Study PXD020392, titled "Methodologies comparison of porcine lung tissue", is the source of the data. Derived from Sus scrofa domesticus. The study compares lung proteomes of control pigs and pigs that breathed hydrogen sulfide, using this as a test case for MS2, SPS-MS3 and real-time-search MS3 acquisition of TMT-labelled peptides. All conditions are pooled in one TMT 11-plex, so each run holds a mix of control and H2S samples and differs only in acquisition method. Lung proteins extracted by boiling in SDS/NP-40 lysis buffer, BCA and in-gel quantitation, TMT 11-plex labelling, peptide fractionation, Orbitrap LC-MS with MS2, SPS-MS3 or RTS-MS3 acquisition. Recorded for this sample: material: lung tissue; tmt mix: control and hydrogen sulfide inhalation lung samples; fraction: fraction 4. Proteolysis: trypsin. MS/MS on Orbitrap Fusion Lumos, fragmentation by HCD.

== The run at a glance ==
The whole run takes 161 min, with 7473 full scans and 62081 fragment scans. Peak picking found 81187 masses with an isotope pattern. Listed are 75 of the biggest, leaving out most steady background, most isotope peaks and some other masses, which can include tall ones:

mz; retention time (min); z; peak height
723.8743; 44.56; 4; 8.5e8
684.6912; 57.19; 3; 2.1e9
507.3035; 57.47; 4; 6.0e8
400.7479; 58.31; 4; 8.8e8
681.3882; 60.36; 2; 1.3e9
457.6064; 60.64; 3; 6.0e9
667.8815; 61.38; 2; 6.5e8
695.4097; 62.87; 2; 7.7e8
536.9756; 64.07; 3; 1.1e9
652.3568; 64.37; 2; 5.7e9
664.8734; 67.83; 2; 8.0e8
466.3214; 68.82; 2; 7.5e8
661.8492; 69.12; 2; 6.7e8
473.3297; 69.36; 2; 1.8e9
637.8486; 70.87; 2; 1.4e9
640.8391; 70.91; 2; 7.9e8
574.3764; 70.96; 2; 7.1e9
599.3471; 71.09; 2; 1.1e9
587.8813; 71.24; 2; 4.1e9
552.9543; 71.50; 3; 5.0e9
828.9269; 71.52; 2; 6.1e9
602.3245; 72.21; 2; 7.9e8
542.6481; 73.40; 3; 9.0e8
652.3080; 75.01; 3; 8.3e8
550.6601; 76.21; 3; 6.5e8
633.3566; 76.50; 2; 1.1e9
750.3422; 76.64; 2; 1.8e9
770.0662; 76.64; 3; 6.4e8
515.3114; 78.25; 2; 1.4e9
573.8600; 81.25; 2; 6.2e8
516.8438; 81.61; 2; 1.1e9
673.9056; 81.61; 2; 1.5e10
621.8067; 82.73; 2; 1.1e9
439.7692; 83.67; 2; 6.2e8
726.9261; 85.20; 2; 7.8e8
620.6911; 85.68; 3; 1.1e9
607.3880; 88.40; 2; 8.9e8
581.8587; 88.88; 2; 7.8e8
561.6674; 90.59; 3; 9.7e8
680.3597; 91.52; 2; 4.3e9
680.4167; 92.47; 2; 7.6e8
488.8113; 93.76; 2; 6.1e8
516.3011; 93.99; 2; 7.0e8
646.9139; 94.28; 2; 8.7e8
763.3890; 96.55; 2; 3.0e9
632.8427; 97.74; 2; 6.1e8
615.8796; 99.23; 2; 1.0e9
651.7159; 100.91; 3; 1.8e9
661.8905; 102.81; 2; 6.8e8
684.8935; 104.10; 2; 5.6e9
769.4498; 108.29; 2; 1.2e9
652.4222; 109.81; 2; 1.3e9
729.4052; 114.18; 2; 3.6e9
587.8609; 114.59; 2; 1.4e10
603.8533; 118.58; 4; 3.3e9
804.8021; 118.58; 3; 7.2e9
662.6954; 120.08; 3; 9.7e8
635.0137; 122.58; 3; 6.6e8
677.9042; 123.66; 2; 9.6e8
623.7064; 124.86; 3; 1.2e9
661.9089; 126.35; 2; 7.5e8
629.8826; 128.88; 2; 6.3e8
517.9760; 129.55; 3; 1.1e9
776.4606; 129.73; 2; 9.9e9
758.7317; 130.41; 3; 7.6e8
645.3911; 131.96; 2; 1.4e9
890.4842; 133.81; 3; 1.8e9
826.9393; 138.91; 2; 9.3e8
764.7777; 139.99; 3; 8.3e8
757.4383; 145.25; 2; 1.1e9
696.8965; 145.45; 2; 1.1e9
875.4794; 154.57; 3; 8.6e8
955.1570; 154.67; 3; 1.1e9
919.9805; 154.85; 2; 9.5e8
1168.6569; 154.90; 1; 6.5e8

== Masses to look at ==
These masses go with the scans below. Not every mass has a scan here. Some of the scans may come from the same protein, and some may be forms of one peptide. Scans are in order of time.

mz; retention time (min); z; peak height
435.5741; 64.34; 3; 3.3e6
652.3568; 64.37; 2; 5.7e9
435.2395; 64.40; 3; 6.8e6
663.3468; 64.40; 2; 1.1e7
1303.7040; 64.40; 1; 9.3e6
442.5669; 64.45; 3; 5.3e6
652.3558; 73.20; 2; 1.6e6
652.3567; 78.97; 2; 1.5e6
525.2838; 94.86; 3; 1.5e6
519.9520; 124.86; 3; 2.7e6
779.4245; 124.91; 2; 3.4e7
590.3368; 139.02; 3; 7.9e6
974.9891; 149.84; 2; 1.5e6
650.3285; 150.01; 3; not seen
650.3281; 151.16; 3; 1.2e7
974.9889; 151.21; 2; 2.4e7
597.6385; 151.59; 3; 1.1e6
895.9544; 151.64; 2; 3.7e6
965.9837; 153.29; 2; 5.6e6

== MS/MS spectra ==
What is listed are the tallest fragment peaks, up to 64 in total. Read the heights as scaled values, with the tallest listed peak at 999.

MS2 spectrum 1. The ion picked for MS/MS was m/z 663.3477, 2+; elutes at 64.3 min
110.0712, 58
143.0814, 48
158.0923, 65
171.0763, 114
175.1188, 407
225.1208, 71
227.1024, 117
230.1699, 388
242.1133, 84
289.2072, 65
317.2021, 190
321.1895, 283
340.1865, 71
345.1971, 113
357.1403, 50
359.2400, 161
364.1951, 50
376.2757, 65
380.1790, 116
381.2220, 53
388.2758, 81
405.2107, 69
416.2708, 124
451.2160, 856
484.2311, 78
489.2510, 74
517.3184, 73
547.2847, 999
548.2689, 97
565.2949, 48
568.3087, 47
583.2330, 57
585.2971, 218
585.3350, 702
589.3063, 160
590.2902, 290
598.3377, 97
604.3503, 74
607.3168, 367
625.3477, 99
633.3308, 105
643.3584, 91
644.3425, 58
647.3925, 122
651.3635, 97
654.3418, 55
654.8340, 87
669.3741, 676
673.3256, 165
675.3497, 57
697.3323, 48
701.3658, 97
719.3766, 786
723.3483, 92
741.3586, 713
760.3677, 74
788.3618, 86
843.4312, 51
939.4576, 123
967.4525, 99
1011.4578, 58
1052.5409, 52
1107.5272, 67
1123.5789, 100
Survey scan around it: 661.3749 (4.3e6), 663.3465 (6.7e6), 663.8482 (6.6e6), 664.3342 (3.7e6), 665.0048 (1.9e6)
Assignments: 175.1188 -> y1 +R, 359.2400 -> y3 +LA, 585.3350 -> y5 +PE, 317.2021 -> b1 +(+229.16)-S, 416.2708 -> b2 +V, 517.3184 -> b3 +T, 604.3503 -> b4 +S, 741.3586 -> b5 +D(+21.98), 967.4525 -> b7 +PE, 158.0923 -> y1-NH3, 568.3087 -> y5-NH3, 723.3483 -> b5-H2O, 289.2072 -> a1, 388.2758 -> a2, 939.4576 -> a7, 654.3418 -> prec-H2O++, 654.8340 -> prec-NH3++, 340.1865 -> PEL internal, 230.1699 -> tag ion
ID: (+229.16)-SVTSDPELAR and a sodium ion in place of a proton (+21.982 Da), position not fixed by the fragments [probable]

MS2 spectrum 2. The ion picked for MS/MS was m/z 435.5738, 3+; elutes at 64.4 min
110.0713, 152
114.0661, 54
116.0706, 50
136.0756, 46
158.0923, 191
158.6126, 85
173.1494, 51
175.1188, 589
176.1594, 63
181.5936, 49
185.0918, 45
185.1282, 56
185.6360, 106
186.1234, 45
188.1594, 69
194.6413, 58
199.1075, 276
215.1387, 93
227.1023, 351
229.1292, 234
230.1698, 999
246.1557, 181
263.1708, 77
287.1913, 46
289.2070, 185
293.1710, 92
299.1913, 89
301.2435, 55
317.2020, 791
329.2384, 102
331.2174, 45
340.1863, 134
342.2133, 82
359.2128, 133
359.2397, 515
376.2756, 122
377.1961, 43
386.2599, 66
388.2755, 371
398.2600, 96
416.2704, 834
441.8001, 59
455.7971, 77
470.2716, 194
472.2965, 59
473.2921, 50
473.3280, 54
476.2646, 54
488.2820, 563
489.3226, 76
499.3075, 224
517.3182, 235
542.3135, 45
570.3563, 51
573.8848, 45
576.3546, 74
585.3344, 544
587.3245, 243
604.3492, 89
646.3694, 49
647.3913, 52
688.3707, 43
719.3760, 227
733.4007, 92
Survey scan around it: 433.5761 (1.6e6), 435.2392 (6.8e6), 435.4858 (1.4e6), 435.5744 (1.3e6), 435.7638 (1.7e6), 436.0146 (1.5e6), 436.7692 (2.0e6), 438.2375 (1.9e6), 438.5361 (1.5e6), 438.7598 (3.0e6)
Assignments: 175.1188 -> y1 +R, 246.1557 -> y2 +A, 359.2397 -> y3 +L, 488.2820 -> y4 +E, 585.3344 -> y5 +P, 293.1710 -> y5++, 317.2020 -> b1 +(+229.16)-S, 416.2704 -> b2 +V, 517.3182 -> b3 +T, 604.3492 -> b4 +S, 719.3760 -> b5 +D, 158.0923 -> y1-NH3, 229.1292 -> y2-NH3, 342.2133 -> y3-NH3, 470.2716 -> y4-H2O, 398.2600 -> b2-H2O, 499.3075 -> b3-H2O, 289.2070 -> a1, 388.2755 -> a2, 489.3226 -> a3, 576.3546 -> a4, 185.1282 -> LA internal, 199.1075 -> PE-CO internal, 227.1023 -> PE internal, 340.1863 -> PEL internal, 230.1698 -> tag ion
ID: (+229.16)-SVTSDPELAR via the M+1 peak [secure]

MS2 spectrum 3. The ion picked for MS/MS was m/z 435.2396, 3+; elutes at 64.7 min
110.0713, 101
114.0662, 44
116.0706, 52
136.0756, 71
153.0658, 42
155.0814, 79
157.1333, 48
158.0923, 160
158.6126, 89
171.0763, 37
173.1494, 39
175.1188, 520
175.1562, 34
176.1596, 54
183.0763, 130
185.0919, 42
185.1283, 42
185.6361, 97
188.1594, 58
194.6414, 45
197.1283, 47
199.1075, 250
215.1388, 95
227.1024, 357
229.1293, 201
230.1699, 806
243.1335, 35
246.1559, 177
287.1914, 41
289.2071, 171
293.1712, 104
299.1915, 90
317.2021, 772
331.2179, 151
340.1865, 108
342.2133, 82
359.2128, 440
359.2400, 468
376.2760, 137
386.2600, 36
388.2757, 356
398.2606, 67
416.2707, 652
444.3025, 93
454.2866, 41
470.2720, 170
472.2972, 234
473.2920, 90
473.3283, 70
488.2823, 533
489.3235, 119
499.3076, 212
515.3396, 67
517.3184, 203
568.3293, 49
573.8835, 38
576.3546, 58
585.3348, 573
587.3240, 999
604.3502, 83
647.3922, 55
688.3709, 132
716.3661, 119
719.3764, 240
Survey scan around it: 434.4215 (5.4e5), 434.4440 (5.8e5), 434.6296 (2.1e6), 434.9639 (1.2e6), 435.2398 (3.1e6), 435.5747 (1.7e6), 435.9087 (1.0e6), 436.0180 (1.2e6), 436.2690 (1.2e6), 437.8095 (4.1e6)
Against scan 1, the neutral mass is about 21.98 Da lighter. Shared peaks include that scan's b1, b2, b3, b4, y1, y3 and y5. Shifted by that mass: scan 1's b5 to 719.3764.
Assignments: 175.1188 -> y1 +R, 246.1559 -> y2 +A, 359.2400 -> y3 +L, 488.2823 -> y4 +E, 585.3348 -> y5 +P, 293.1712 -> y5++, 317.2021 -> b1 +(+229.16)-S, 416.2707 -> b2 +V, 517.3184 -> b3 +T, 604.3502 -> b4 +S, 719.3764 -> b5 +D, 158.0923 -> y1-NH3, 229.1293 -> y2-NH3, 342.2133 -> y3-NH3, 470.2720 -> y4-H2O, 398.2606 -> b2-H2O, 499.3076 -> b3-H2O, 289.2071 -> a1, 388.2757 -> a2, 489.3235 -> a3, 576.3546 -> a4, 157.1333 -> LA-CO internal, 185.1283 -> LA internal, 199.1075 -> PE-CO internal, 215.1388 -> EL-CO internal, 227.1024 -> PE internal, 243.1335 -> EL internal, 340.1865 -> PEL internal, 230.1699 -> tag ion
ID: (+229.16)-SVTSDPELAR [secure]

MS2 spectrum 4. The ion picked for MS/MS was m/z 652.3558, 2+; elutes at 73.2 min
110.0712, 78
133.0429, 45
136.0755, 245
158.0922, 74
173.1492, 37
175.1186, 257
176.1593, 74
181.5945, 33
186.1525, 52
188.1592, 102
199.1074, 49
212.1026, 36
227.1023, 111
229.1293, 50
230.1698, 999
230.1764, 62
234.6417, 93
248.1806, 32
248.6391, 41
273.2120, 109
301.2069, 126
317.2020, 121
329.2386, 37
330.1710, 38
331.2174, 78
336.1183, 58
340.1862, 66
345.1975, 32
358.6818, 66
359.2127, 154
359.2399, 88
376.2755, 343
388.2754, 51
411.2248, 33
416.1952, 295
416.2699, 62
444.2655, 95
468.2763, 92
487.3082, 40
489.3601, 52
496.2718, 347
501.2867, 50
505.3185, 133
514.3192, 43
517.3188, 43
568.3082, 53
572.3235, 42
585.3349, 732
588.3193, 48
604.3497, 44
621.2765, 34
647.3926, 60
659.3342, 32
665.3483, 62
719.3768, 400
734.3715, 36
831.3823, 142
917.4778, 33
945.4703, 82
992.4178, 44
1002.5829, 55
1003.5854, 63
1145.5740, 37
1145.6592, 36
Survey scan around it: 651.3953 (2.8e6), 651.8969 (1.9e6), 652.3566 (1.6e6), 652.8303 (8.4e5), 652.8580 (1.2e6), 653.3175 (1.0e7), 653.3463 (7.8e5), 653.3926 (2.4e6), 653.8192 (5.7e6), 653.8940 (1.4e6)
The same neutral mass as scan 3, at another charge, but 9 min later. Recurring here: that scan's b1, b2, b3, b4, b5, y1, y3 and y5.
Assignments: 175.1186 -> y1 +R, 359.2399 -> y3 +LA, 585.3349 -> y5 +PE, 317.2020 -> b1 +(+229.16)-S, 416.2699 -> b2 +V, 517.3188 -> b3 +T, 604.3497 -> b4 +S, 719.3768 -> b5 +D, 945.4703 -> b7 +PE, 158.0922 -> y1-NH3, 229.1293 -> y2-NH3, 568.3082 -> y5-NH3, 388.2754 -> a2, 917.4778 -> a7, 340.1862 -> PEL internal, 411.2248 -> PELA internal, 230.1698 -> tag ion
ID: (+229.16)-SVTSDPELAR [secure]

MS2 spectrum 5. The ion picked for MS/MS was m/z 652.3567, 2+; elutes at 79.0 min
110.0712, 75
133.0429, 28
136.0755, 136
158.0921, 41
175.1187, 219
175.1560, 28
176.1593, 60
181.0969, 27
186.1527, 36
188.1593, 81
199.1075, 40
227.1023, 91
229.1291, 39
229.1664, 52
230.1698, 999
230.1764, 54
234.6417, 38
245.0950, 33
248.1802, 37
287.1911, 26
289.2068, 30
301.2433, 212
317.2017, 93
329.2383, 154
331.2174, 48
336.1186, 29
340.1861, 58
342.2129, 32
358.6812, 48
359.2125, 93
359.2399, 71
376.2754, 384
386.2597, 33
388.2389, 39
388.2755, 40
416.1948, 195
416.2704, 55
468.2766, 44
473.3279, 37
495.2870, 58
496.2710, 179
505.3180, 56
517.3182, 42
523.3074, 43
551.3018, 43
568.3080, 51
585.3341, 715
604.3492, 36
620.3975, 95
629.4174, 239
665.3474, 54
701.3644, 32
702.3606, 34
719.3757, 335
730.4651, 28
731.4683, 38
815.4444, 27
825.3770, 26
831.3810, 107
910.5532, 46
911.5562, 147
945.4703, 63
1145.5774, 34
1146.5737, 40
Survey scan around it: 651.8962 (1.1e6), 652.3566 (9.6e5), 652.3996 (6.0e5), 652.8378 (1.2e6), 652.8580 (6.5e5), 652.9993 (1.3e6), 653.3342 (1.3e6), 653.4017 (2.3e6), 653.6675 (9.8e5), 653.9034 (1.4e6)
Same precursor as scan 4, but 6 min later. Shared peaks include scan 4's b2, b3, b4, b5, b7, y1, y3 and y5.
Assignments: 175.1187 -> y1 +R, 359.2399 -> y3 +LA, 585.3341 -> y5 +PE, 317.2017 -> b1 +(+229.16)-S, 416.2704 -> b2 +V, 517.3182 -> b3 +T, 604.3492 -> b4 +S, 719.3757 -> b5 +D, 945.4703 -> b7 +PE, 158.0921 -> y1-NH3, 229.1291 -> y2-NH3, 342.2129 -> y3-NH3, 568.3080 -> y5-NH3, 701.3644 -> b5-H2O, 289.2068 -> a1, 388.2755 -> a2, 340.1861 -> PEL internal, 230.1698 -> tag ion
ID: (+229.16)-SVTSDPELAR [secure]

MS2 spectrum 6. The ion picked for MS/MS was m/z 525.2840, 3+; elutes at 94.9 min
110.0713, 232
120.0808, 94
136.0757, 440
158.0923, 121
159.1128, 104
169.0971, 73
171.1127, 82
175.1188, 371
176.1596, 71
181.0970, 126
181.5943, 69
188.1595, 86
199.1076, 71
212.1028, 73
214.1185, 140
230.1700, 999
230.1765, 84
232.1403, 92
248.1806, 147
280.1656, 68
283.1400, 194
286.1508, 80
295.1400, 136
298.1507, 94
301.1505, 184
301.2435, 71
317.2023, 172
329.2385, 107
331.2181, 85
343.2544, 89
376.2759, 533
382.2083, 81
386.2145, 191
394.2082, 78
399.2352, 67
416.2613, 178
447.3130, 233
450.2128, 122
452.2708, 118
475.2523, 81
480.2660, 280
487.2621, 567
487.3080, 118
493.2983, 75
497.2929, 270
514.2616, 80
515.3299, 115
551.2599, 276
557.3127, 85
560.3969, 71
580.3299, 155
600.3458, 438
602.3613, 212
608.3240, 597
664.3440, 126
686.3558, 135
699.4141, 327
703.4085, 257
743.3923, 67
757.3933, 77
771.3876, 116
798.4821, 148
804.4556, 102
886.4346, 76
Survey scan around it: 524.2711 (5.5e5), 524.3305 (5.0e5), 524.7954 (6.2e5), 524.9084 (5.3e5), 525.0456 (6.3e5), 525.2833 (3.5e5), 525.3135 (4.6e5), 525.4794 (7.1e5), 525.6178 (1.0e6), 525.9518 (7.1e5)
Assignments: 175.1188 -> y1 +R, 232.1403 -> y2 +G, 450.2128 -> y4 +AM(+15.99), 551.2599 -> y5 +T, 664.3440 -> y6 +L, 382.2083 -> y7++ +V, 214.1185 -> b2 +VN, 301.1505 -> b3 +S, 514.2616 -> b5 +VN, 158.0923 -> y1-NH3, 386.2145 -> y4-CH4SO, 487.2621 -> y5-CH4SO, 600.3458 -> y6-CH4SO, 699.4141 -> y7-CH4SO, 798.4821 -> y8-CH4SO, 283.1400 -> b3-H2O
ID: VNSVNPTVVLTAM(+15.99)GR [secure]

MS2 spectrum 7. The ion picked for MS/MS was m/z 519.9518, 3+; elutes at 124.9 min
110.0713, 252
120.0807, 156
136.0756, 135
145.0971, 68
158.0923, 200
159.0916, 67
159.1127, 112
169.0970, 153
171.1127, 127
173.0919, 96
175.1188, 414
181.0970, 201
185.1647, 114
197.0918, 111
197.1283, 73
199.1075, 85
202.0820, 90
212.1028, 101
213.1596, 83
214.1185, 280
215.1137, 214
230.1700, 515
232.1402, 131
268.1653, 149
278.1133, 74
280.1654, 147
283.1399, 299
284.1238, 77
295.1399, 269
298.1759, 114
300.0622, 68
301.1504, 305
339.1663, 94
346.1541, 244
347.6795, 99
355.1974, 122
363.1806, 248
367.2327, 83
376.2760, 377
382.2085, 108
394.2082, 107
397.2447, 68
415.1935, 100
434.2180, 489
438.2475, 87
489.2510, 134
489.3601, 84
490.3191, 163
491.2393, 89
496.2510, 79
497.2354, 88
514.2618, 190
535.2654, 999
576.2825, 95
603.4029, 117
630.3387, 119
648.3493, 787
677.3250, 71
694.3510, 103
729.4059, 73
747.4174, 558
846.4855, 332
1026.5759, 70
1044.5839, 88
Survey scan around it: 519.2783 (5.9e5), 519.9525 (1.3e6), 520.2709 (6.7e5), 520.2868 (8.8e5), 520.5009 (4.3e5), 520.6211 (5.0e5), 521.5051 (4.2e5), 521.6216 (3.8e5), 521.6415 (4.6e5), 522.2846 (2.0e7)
Against scan 6, this peptide measures about 16.00 Da lighter. Recurring here: scan 6's b2, b3, b5, y1 and y2. Shifted by that mass: scan 6's y4 to 434.2180, y5 to 535.2654, y6 to 648.3493.
Assignments: 175.1188 -> y1 +R, 232.1402 -> y2 +G, 363.1806 -> y3 +M, 434.2180 -> y4 +A, 535.2654 -> y5 +T, 648.3493 -> y6 +L, 747.4174 -> y7 +V, 846.4855 -> y8 +V, 1044.5839 -> y10 +PT, 214.1185 -> b2 +VN, 301.1504 -> b3 +S, 514.2618 -> b5 +VN, 158.0923 -> y1-NH3, 215.1137 -> y2-NH3, 346.1541 -> y3-NH3, 630.3387 -> y6-H2O, 729.4059 -> y7-H2O, 1026.5759 -> y10-H2O, 197.0918 -> b2-NH3, 283.1399 -> b3-H2O, 284.1238 -> b3-NH3, 382.2085 -> b4-H2O, 496.2510 -> b5-H2O, 497.2354 -> b5-NH3, 694.3510 -> b7-H2O, 145.0971 -> TA-CO internal, 171.1127 -> PT-CO internal, 173.0919 -> TA internal, 181.0970 -> PT-H2O internal, 185.1647 -> VL-CO internal, 199.1075 -> PT internal, 202.0820 -> NS internal, 212.1028 -> NP internal, 213.1596 -> VL internal, 280.1654 -> PTV-H2O internal, 298.1759 -> PTV internal, 397.2447 -> PTVV internal, 415.1935 -> NSVN internal
ID: VNSVNPTVVLTAMGR [secure]

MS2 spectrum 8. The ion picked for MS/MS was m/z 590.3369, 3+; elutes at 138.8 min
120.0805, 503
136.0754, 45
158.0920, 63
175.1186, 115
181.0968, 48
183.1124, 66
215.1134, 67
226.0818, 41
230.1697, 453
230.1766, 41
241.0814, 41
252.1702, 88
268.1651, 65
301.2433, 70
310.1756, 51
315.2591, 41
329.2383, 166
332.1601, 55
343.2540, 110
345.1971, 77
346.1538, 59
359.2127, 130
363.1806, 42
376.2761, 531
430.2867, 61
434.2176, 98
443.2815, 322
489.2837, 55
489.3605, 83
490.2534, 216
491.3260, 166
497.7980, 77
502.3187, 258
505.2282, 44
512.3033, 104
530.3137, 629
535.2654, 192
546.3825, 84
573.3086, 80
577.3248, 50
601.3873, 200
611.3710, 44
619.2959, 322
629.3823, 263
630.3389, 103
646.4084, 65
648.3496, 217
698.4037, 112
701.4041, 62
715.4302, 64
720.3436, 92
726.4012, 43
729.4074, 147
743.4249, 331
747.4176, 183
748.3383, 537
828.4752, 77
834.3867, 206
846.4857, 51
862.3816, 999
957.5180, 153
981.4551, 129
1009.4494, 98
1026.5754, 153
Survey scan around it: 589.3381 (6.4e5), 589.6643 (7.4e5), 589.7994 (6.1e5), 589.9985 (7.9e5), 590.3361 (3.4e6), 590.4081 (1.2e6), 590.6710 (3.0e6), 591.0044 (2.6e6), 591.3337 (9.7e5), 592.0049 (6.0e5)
Relative to scan 7, this peptide measures about 211.16 Da heavier. Shared peaks include that scan's y1, y3, y4, y5, y6, y7 and y8.
Assignments: 175.1186 -> y1 +R, 363.1806 -> y3 +MG, 434.2176 -> y4 +A, 535.2654 -> y5 +T, 648.3496 -> y6 +L, 747.4176 -> y7 +V, 846.4857 -> y8 +V, 1026.5754 -> y10 +PT(-18.01), 329.2383 -> b1 +(+229.16)-V, 443.2815 -> b2 +N, 530.3137 -> b3 +S, 629.3823 -> b4 +V, 743.4249 -> b5 +N, 158.0920 -> y1-NH3, 215.1134 -> y2-NH3, 346.1538 -> y3-NH3, 630.3389 -> y6-H2O, 729.4074 -> y7-H2O, 828.4752 -> y8-H2O, 512.3033 -> b3-H2O, 611.3710 -> b4-H2O, 726.4012 -> b5-NH3, 301.2433 -> a1, 502.3187 -> a3, 601.3873 -> a4, 715.4302 -> a5, 230.1697 -> tag ion
ID: (+229.16)-VNSVNPT(-18.01)VVLTAMGR [probable]

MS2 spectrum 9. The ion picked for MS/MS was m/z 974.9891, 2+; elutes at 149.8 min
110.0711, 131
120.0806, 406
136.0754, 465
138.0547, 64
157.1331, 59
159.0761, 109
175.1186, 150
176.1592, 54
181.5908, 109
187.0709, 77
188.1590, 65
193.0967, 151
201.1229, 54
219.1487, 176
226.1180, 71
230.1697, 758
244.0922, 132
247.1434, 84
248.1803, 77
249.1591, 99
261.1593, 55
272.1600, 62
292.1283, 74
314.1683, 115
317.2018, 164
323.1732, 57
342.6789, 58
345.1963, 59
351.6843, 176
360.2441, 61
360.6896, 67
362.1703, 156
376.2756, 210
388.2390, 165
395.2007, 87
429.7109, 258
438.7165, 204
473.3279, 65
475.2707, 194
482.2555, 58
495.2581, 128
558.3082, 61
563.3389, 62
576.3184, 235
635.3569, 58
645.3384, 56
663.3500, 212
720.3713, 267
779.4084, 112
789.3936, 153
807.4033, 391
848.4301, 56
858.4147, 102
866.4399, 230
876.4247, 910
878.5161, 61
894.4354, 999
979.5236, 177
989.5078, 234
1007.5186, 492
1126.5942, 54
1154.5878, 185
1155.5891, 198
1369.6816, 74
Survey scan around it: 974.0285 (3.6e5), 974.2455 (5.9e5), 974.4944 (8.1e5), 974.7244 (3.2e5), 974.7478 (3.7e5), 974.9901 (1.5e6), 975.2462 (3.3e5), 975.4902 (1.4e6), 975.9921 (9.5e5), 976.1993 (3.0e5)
Assignments: 317.2018 -> b1 +(+229.16)-S, 388.2390 -> b2 +A, 475.2707 -> b3 +S, 576.3184 -> b4 +T, 663.3500 -> b5 +S, 720.3713 -> b6 +G, 807.4033 -> b7 +S, 894.4354 -> b8 +S, 1007.5186 -> b9 +I, 1154.5878 -> b10 +F, 159.0761 -> y2-H2O, 272.1600 -> y3-H2O, 558.3082 -> b4-H2O, 645.3384 -> b5-H2O, 789.3936 -> b7-H2O, 876.4247 -> b8-H2O, 989.5078 -> b9-H2O, 360.2441 -> a2, 635.3569 -> a5, 779.4084 -> a7, 866.4399 -> a8, 979.5236 -> a9, 1126.5942 -> a10, 187.0709 -> DA internal, 201.1229 -> SI internal, 219.1487 -> FV-CO internal, 244.0922 -> DAG internal, 247.1434 -> FV internal, 261.1593 -> IF internal, 292.1283 -> AGY internal, 362.1703 -> FVD internal, 120.0806 -> immonium F, 136.0754 -> immonium Y, 230.1697 -> tag ion, 1155.5891 -> b10 isotope
ID: (+229.16)-SASTSGSSIFVDAGYLAS [secure]

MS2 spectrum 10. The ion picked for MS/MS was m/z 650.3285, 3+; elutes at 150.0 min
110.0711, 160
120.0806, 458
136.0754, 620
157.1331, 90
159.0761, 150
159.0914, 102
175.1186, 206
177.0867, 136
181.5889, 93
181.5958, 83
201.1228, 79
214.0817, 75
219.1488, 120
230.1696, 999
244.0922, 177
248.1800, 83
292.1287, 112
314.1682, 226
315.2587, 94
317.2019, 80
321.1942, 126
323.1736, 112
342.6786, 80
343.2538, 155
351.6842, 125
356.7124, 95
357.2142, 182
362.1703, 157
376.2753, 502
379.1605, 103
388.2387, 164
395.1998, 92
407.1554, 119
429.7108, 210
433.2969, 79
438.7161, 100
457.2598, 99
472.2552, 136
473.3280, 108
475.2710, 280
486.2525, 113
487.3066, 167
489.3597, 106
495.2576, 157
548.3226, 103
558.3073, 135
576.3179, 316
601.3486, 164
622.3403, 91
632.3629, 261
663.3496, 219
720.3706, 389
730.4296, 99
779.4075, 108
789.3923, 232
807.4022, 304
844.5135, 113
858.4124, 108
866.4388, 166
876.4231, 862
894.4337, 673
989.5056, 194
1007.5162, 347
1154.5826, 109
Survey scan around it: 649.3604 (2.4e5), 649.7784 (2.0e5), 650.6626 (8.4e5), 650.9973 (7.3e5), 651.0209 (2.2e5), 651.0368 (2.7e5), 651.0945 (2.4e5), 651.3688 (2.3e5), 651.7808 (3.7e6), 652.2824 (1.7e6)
Same neutral mass as scan 9, at another charge and at about the same time. The peaks in common include that scan's b3, b4, b5, b6, b7, b8, b9 and b10.
Assignments: 177.0867 -> y2 +AS, 317.2019 -> b1 +(+229.16)-S, 388.2387 -> b2 +A, 475.2710 -> b3 +S, 576.3179 -> b4 +T, 663.3496 -> b5 +S, 720.3706 -> b6 +G, 807.4022 -> b7 +S, 894.4337 -> b8 +S, 1007.5162 -> b9 +I, 1154.5826 -> b10 +F, 159.0761 -> y2-H2O, 457.2598 -> b3-H2O, 558.3073 -> b4-H2O, 789.3923 -> b7-H2O, 876.4231 -> b8-H2O, 989.5056 -> b9-H2O, 548.3226 -> a4, 779.4075 -> a7, 866.4388 -> a8, 201.1228 -> SI internal, 244.0922 -> DAG internal, 292.1287 -> AGY internal, 362.1703 -> FVD internal, 407.1554 -> DAGY internal, 120.0806 -> immonium F, 136.0754 -> immonium Y, 230.1696 -> tag ion
ID: (+229.16)-SASTSGSSIFVDAGYLAS [secure]

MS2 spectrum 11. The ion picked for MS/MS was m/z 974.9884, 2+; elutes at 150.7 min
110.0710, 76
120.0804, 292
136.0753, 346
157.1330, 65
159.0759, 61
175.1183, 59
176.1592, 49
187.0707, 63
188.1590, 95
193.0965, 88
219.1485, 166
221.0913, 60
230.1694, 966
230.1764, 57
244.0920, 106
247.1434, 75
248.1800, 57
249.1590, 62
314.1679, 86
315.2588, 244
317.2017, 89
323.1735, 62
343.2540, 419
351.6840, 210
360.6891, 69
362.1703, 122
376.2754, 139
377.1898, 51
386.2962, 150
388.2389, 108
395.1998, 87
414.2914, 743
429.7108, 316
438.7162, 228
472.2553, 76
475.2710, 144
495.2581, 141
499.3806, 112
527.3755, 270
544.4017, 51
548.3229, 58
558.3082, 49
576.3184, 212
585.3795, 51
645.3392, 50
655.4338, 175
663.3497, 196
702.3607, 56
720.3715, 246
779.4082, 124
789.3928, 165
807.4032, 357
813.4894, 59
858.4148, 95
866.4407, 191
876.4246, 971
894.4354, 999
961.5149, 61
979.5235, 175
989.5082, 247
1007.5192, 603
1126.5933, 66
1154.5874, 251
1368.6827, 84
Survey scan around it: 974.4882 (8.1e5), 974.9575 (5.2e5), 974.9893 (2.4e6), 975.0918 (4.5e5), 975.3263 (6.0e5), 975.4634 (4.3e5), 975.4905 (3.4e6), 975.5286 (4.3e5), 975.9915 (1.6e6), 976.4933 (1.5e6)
The same precursor as scan 9. The peaks in common include scan 9's b3, b4, b5, b6, b7, b8, b9 and b10.
Assignments: 317.2017 -> b1 +(+229.16)-S, 388.2389 -> b2 +A, 475.2710 -> b3 +S, 576.3184 -> b4 +T, 663.3497 -> b5 +S, 720.3715 -> b6 +G, 807.4032 -> b7 +S, 894.4354 -> b8 +S, 1007.5192 -> b9 +I, 1154.5874 -> b10 +F, 1368.6827 -> b12 +VD, 159.0759 -> y2-H2O, 558.3082 -> b4-H2O, 645.3392 -> b5-H2O, 702.3607 -> b6-H2O, 789.3928 -> b7-H2O, 876.4246 -> b8-H2O, 989.5082 -> b9-H2O, 548.3229 -> a4, 779.4082 -> a7, 866.4407 -> a8, 979.5235 -> a9, 1126.5933 -> a10, 187.0707 -> DA internal, 193.0965 -> GY-CO internal, 219.1485 -> FV-CO internal, 221.0913 -> GY internal, 244.0920 -> DAG internal, 247.1434 -> FV internal, 362.1703 -> FVD internal, 120.0804 -> immonium F, 136.0753 -> immonium Y, 230.1694 -> tag ion
ID: (+229.16)-SASTSGSSIFVDAGYLAS [secure]

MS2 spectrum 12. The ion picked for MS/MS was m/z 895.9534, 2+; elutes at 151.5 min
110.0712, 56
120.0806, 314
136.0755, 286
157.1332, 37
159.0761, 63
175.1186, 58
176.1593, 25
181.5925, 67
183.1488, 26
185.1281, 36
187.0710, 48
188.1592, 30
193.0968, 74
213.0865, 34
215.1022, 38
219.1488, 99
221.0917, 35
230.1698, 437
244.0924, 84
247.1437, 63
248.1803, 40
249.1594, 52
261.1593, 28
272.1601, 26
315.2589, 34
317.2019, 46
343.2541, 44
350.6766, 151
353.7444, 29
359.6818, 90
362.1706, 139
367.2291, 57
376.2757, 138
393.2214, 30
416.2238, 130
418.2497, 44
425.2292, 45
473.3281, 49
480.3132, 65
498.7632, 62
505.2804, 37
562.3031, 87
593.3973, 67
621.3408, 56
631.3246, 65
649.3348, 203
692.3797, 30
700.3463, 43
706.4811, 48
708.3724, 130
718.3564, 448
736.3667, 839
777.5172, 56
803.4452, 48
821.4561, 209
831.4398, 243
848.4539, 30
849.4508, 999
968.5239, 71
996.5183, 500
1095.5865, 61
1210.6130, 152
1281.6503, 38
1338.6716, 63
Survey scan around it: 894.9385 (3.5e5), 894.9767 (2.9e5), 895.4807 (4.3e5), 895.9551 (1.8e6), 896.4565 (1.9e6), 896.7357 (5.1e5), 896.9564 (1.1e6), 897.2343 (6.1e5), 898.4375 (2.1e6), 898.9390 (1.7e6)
Relative to scan 11, this peptide measures about 158.07 Da lighter. Recurring here: that scan's b1. Moved by the same mass: that scan's b4 to 418.2497 (b2 here), b5 to 505.2804 (b3 here), b6 to 562.3031 (b4 here), b7 to 649.3348 (b5 here), b8 to 736.3667 (b6 here).
Assignments: 317.2019 -> b1 +(+229.16)-S, 418.2497 -> b2 +T, 505.2804 -> b3 +S, 562.3031 -> b4 +G, 649.3348 -> b5 +S, 736.3667 -> b6 +S, 849.4508 -> b7 +I, 996.5183 -> b8 +F, 1095.5865 -> b9 +V, 1210.6130 -> b10 +D, 1281.6503 -> b11 +A, 1338.6716 -> b12 +G, 159.0761 -> y2-H2O, 272.1601 -> y3-H2O, 631.3246 -> b5-H2O, 718.3564 -> b6-H2O, 831.4398 -> b7-H2O, 621.3408 -> a5, 708.3724 -> a6, 821.4561 -> a7, 968.5239 -> a8, 157.1332 -> LA-CO internal, 185.1281 -> LA internal, 187.0710 -> DA internal, 193.0968 -> GY-CO internal, 215.1022 -> VD internal, 219.1488 -> FV-CO internal, 221.0917 -> GY internal, 244.0924 -> DAG internal, 247.1437 -> FV internal, 261.1593 -> IF internal, 362.1706 -> FVD internal, 120.0806 -> immonium F, 136.0755 -> immonium Y, 230.1698 -> tag ion
ID: (+229.16)-STSGSSIFVDAGYLAS [secure]

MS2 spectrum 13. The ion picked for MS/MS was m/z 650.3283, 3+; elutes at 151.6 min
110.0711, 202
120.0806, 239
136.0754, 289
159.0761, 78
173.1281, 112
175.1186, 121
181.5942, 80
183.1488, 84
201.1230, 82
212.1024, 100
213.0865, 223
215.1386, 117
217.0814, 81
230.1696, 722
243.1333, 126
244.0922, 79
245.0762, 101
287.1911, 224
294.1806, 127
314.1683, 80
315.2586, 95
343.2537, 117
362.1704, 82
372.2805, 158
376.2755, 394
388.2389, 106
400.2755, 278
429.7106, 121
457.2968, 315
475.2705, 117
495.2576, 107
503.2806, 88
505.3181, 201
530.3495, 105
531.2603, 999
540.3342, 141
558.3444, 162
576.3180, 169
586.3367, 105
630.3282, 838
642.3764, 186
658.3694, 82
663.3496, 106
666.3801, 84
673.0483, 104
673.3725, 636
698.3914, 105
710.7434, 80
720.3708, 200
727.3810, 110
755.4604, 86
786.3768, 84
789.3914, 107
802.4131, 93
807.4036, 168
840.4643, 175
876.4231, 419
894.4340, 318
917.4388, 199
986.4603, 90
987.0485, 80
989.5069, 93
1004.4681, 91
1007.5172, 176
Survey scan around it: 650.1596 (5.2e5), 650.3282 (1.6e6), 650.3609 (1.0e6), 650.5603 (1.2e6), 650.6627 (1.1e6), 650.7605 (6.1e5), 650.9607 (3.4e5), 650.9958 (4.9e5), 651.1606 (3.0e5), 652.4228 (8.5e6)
The same neutral mass as scan 9, in a different charge state, but 2 min later. The peaks in common include scan 9's b2, b3, b4, b5, b6, b7, b8 and b9.
Assignments: 388.2389 -> b2 +(+229.16)-SA, 475.2705 -> b3 +S, 576.3180 -> b4 +T, 663.3496 -> b5 +S, 720.3708 -> b6 +G, 807.4036 -> b7 +S, 894.4340 -> b8 +S, 1007.5172 -> b9 +I, 159.0761 -> y2-H2O, 789.3914 -> b7-H2O, 876.4231 -> b8-H2O, 989.5069 -> b9-H2O, 244.0922 -> DAG internal, 362.1704 -> FVD internal, 120.0806 -> immonium F, 136.0754 -> immonium Y, 230.1696 -> tag ion
ID: (+229.16)-SASTSGSSIFVDAGYLAS [probable]

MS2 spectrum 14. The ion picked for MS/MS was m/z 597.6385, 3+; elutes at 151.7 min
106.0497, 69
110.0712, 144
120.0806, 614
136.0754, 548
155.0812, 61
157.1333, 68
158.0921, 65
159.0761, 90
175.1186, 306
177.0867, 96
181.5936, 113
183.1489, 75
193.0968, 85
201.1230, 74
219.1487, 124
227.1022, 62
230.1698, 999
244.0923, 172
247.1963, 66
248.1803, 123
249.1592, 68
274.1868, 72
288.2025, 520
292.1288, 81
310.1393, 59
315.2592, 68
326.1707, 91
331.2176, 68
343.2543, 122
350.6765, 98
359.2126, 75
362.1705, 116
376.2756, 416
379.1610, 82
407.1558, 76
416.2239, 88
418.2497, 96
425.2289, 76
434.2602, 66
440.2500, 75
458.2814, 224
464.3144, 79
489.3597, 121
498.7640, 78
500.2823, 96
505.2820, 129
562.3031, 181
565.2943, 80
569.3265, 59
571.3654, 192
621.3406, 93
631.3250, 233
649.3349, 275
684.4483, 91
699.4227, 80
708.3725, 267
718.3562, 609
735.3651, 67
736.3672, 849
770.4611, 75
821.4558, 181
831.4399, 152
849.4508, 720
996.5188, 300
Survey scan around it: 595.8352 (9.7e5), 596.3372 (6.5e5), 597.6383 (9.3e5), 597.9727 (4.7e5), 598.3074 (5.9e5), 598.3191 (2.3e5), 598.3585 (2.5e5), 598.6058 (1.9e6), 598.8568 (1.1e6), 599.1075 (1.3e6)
The same neutral mass as scan 12, at another charge and at about the same time. Recurring here: that scan's b2, b3, b4, b5, b6, b7 and b8.
Assignments: 106.0497 -> y1 +S, 177.0867 -> y2 +A, 418.2497 -> b2 +(+229.16)-ST, 505.2820 -> b3 +S, 562.3031 -> b4 +G, 649.3349 -> b5 +S, 736.3672 -> b6 +S, 849.4508 -> b7 +I, 996.5188 -> b8 +F, 159.0761 -> y2-H2O, 631.3250 -> b5-H2O, 718.3562 -> b6-H2O, 831.4399 -> b7-H2O, 621.3406 -> a5, 708.3725 -> a6, 821.4558 -> a7, 201.1230 -> SI internal, 244.0923 -> DAG internal, 292.1288 -> AGY internal, 362.1705 -> FVD internal, 407.1558 -> DAGY internal, 120.0806 -> immonium F, 136.0754 -> immonium Y, 230.1698 -> tag ion
ID: (+229.16)-STSGSSIFVDAGYLAS [secure]

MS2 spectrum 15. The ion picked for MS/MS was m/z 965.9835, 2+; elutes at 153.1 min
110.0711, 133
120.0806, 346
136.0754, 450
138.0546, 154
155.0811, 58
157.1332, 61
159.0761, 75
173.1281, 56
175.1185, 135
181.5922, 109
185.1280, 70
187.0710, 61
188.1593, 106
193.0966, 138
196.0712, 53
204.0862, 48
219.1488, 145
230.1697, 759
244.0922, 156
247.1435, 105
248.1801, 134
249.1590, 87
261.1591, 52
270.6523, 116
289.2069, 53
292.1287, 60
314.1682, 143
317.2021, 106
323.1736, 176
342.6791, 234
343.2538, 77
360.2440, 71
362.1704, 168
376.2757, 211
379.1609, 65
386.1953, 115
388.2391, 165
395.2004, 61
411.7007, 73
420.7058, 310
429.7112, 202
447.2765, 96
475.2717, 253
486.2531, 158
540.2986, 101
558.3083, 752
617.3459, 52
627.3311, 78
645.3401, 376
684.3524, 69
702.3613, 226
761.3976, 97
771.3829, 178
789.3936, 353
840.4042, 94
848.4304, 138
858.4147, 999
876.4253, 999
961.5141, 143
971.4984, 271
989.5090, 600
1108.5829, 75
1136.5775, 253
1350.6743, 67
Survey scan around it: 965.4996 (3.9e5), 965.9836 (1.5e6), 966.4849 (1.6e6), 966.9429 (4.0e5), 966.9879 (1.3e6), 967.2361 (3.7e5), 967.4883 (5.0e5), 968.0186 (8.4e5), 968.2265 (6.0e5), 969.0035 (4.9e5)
Against scan 11, the neutral mass is about 18.01 Da lighter. Recurring here: that scan's b1, b2 and b3. Shifted by that mass: that scan's b4 to 558.3083, b5 to 645.3401, b6 to 702.3613, b7 to 789.3936, b8 to 876.4253.
Assignments: 317.2021 -> b1 +(+229.16)-S, 388.2391 -> b2 +A, 475.2717 -> b3 +S, 558.3083 -> b4 +T(-18.01), 645.3401 -> b5 +S, 702.3613 -> b6 +G, 789.3936 -> b7 +S, 876.4253 -> b8 +S, 989.5090 -> b9 +I, 1136.5775 -> b10 +F, 1350.6743 -> b12 +VD, 159.0761 -> y2-H2O, 540.2986 -> b4-H2O, 627.3311 -> b5-H2O, 684.3524 -> b6-H2O, 771.3829 -> b7-H2O, 858.4147 -> b8-H2O, 971.4984 -> b9-H2O, 289.2069 -> a1, 360.2440 -> a2, 447.2765 -> a3, 617.3459 -> a5, 761.3976 -> a7, 848.4304 -> a8, 961.5141 -> a9, 1108.5829 -> a10, 157.1332 -> LA-CO internal, 185.1280 -> LA internal, 187.0710 -> DA internal, 219.1488 -> FV-CO internal, 244.0922 -> DAG internal, 247.1435 -> FV internal, 261.1591 -> IF internal, 292.1287 -> AGY internal, 362.1704 -> FVD internal, 120.0806 -> immonium F, 136.0754 -> immonium Y, 230.1697 -> tag ion
ID: (+229.16)-SAST(-18.01)SGSSIFVDAGYLAS [favoured]; or (+229.16)-SASTS(-18.01)GSSIFVDAGYLAS [outside chance]
Positional isomers that this scan does not fully resolve.

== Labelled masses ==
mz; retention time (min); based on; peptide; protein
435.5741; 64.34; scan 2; (+229.16)-SVTSDPELAR via the M+1 peak; CBR2
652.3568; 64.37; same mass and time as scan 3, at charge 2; (+229.16)-SVTSDPELAR; CBR2
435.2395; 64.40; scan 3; (+229.16)-SVTSDPELAR; CBR2
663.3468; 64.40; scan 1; (+229.16)-SVTSDPELAR and a sodium ion in place of a proton (+21.982 Da), position not fixed by the fragments; CBR2
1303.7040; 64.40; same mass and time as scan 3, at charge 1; (+229.16)-SVTSDPELAR; CBR2
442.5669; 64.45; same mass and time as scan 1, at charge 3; (+229.16)-SVTSDPELAR and a sodium ion in place of a proton (+21.982 Da), position not fixed by the fragments; CBR2
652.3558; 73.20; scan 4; (+229.16)-SVTSDPELAR; CBR2
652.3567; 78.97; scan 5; (+229.16)-SVTSDPELAR; CBR2
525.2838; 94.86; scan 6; VNSVNPTVVLTAM(+15.99)GR; CBR2
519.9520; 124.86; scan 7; VNSVNPTVVLTAMGR; CBR2
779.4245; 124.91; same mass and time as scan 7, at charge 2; VNSVNPTVVLTAMGR; CBR2
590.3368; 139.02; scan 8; (+229.16)-VNSVNPT(-18.01)VVLTAMGR; CBR2
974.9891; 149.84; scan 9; (+229.16)-SASTSGSSIFVDAGYLAS; CBR2
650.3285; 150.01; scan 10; (+229.16)-SASTSGSSIFVDAGYLAS; CBR2
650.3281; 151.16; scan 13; (+229.16)-SASTSGSSIFVDAGYLAS; CBR2
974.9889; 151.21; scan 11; (+229.16)-SASTSGSSIFVDAGYLAS; CBR2
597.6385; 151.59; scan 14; (+229.16)-STSGSSIFVDAGYLAS; CBR2
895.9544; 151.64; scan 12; (+229.16)-STSGSSIFVDAGYLAS; CBR2
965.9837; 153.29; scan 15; (+229.16)-SAST(-18.01)SGSSIFVDAGYLAS (site uncertain); CBR2

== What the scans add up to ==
- Scans 1, 2, 3, 4, 5, 6, 7, 8, 9, 10, 11, 12, 13, 14 and 15: 4 peptides of Carbonyl reductase [NADPH] 2 (CBR2, Q29529). These scans cover residues 174-198 and 227-244 of its 244 residues.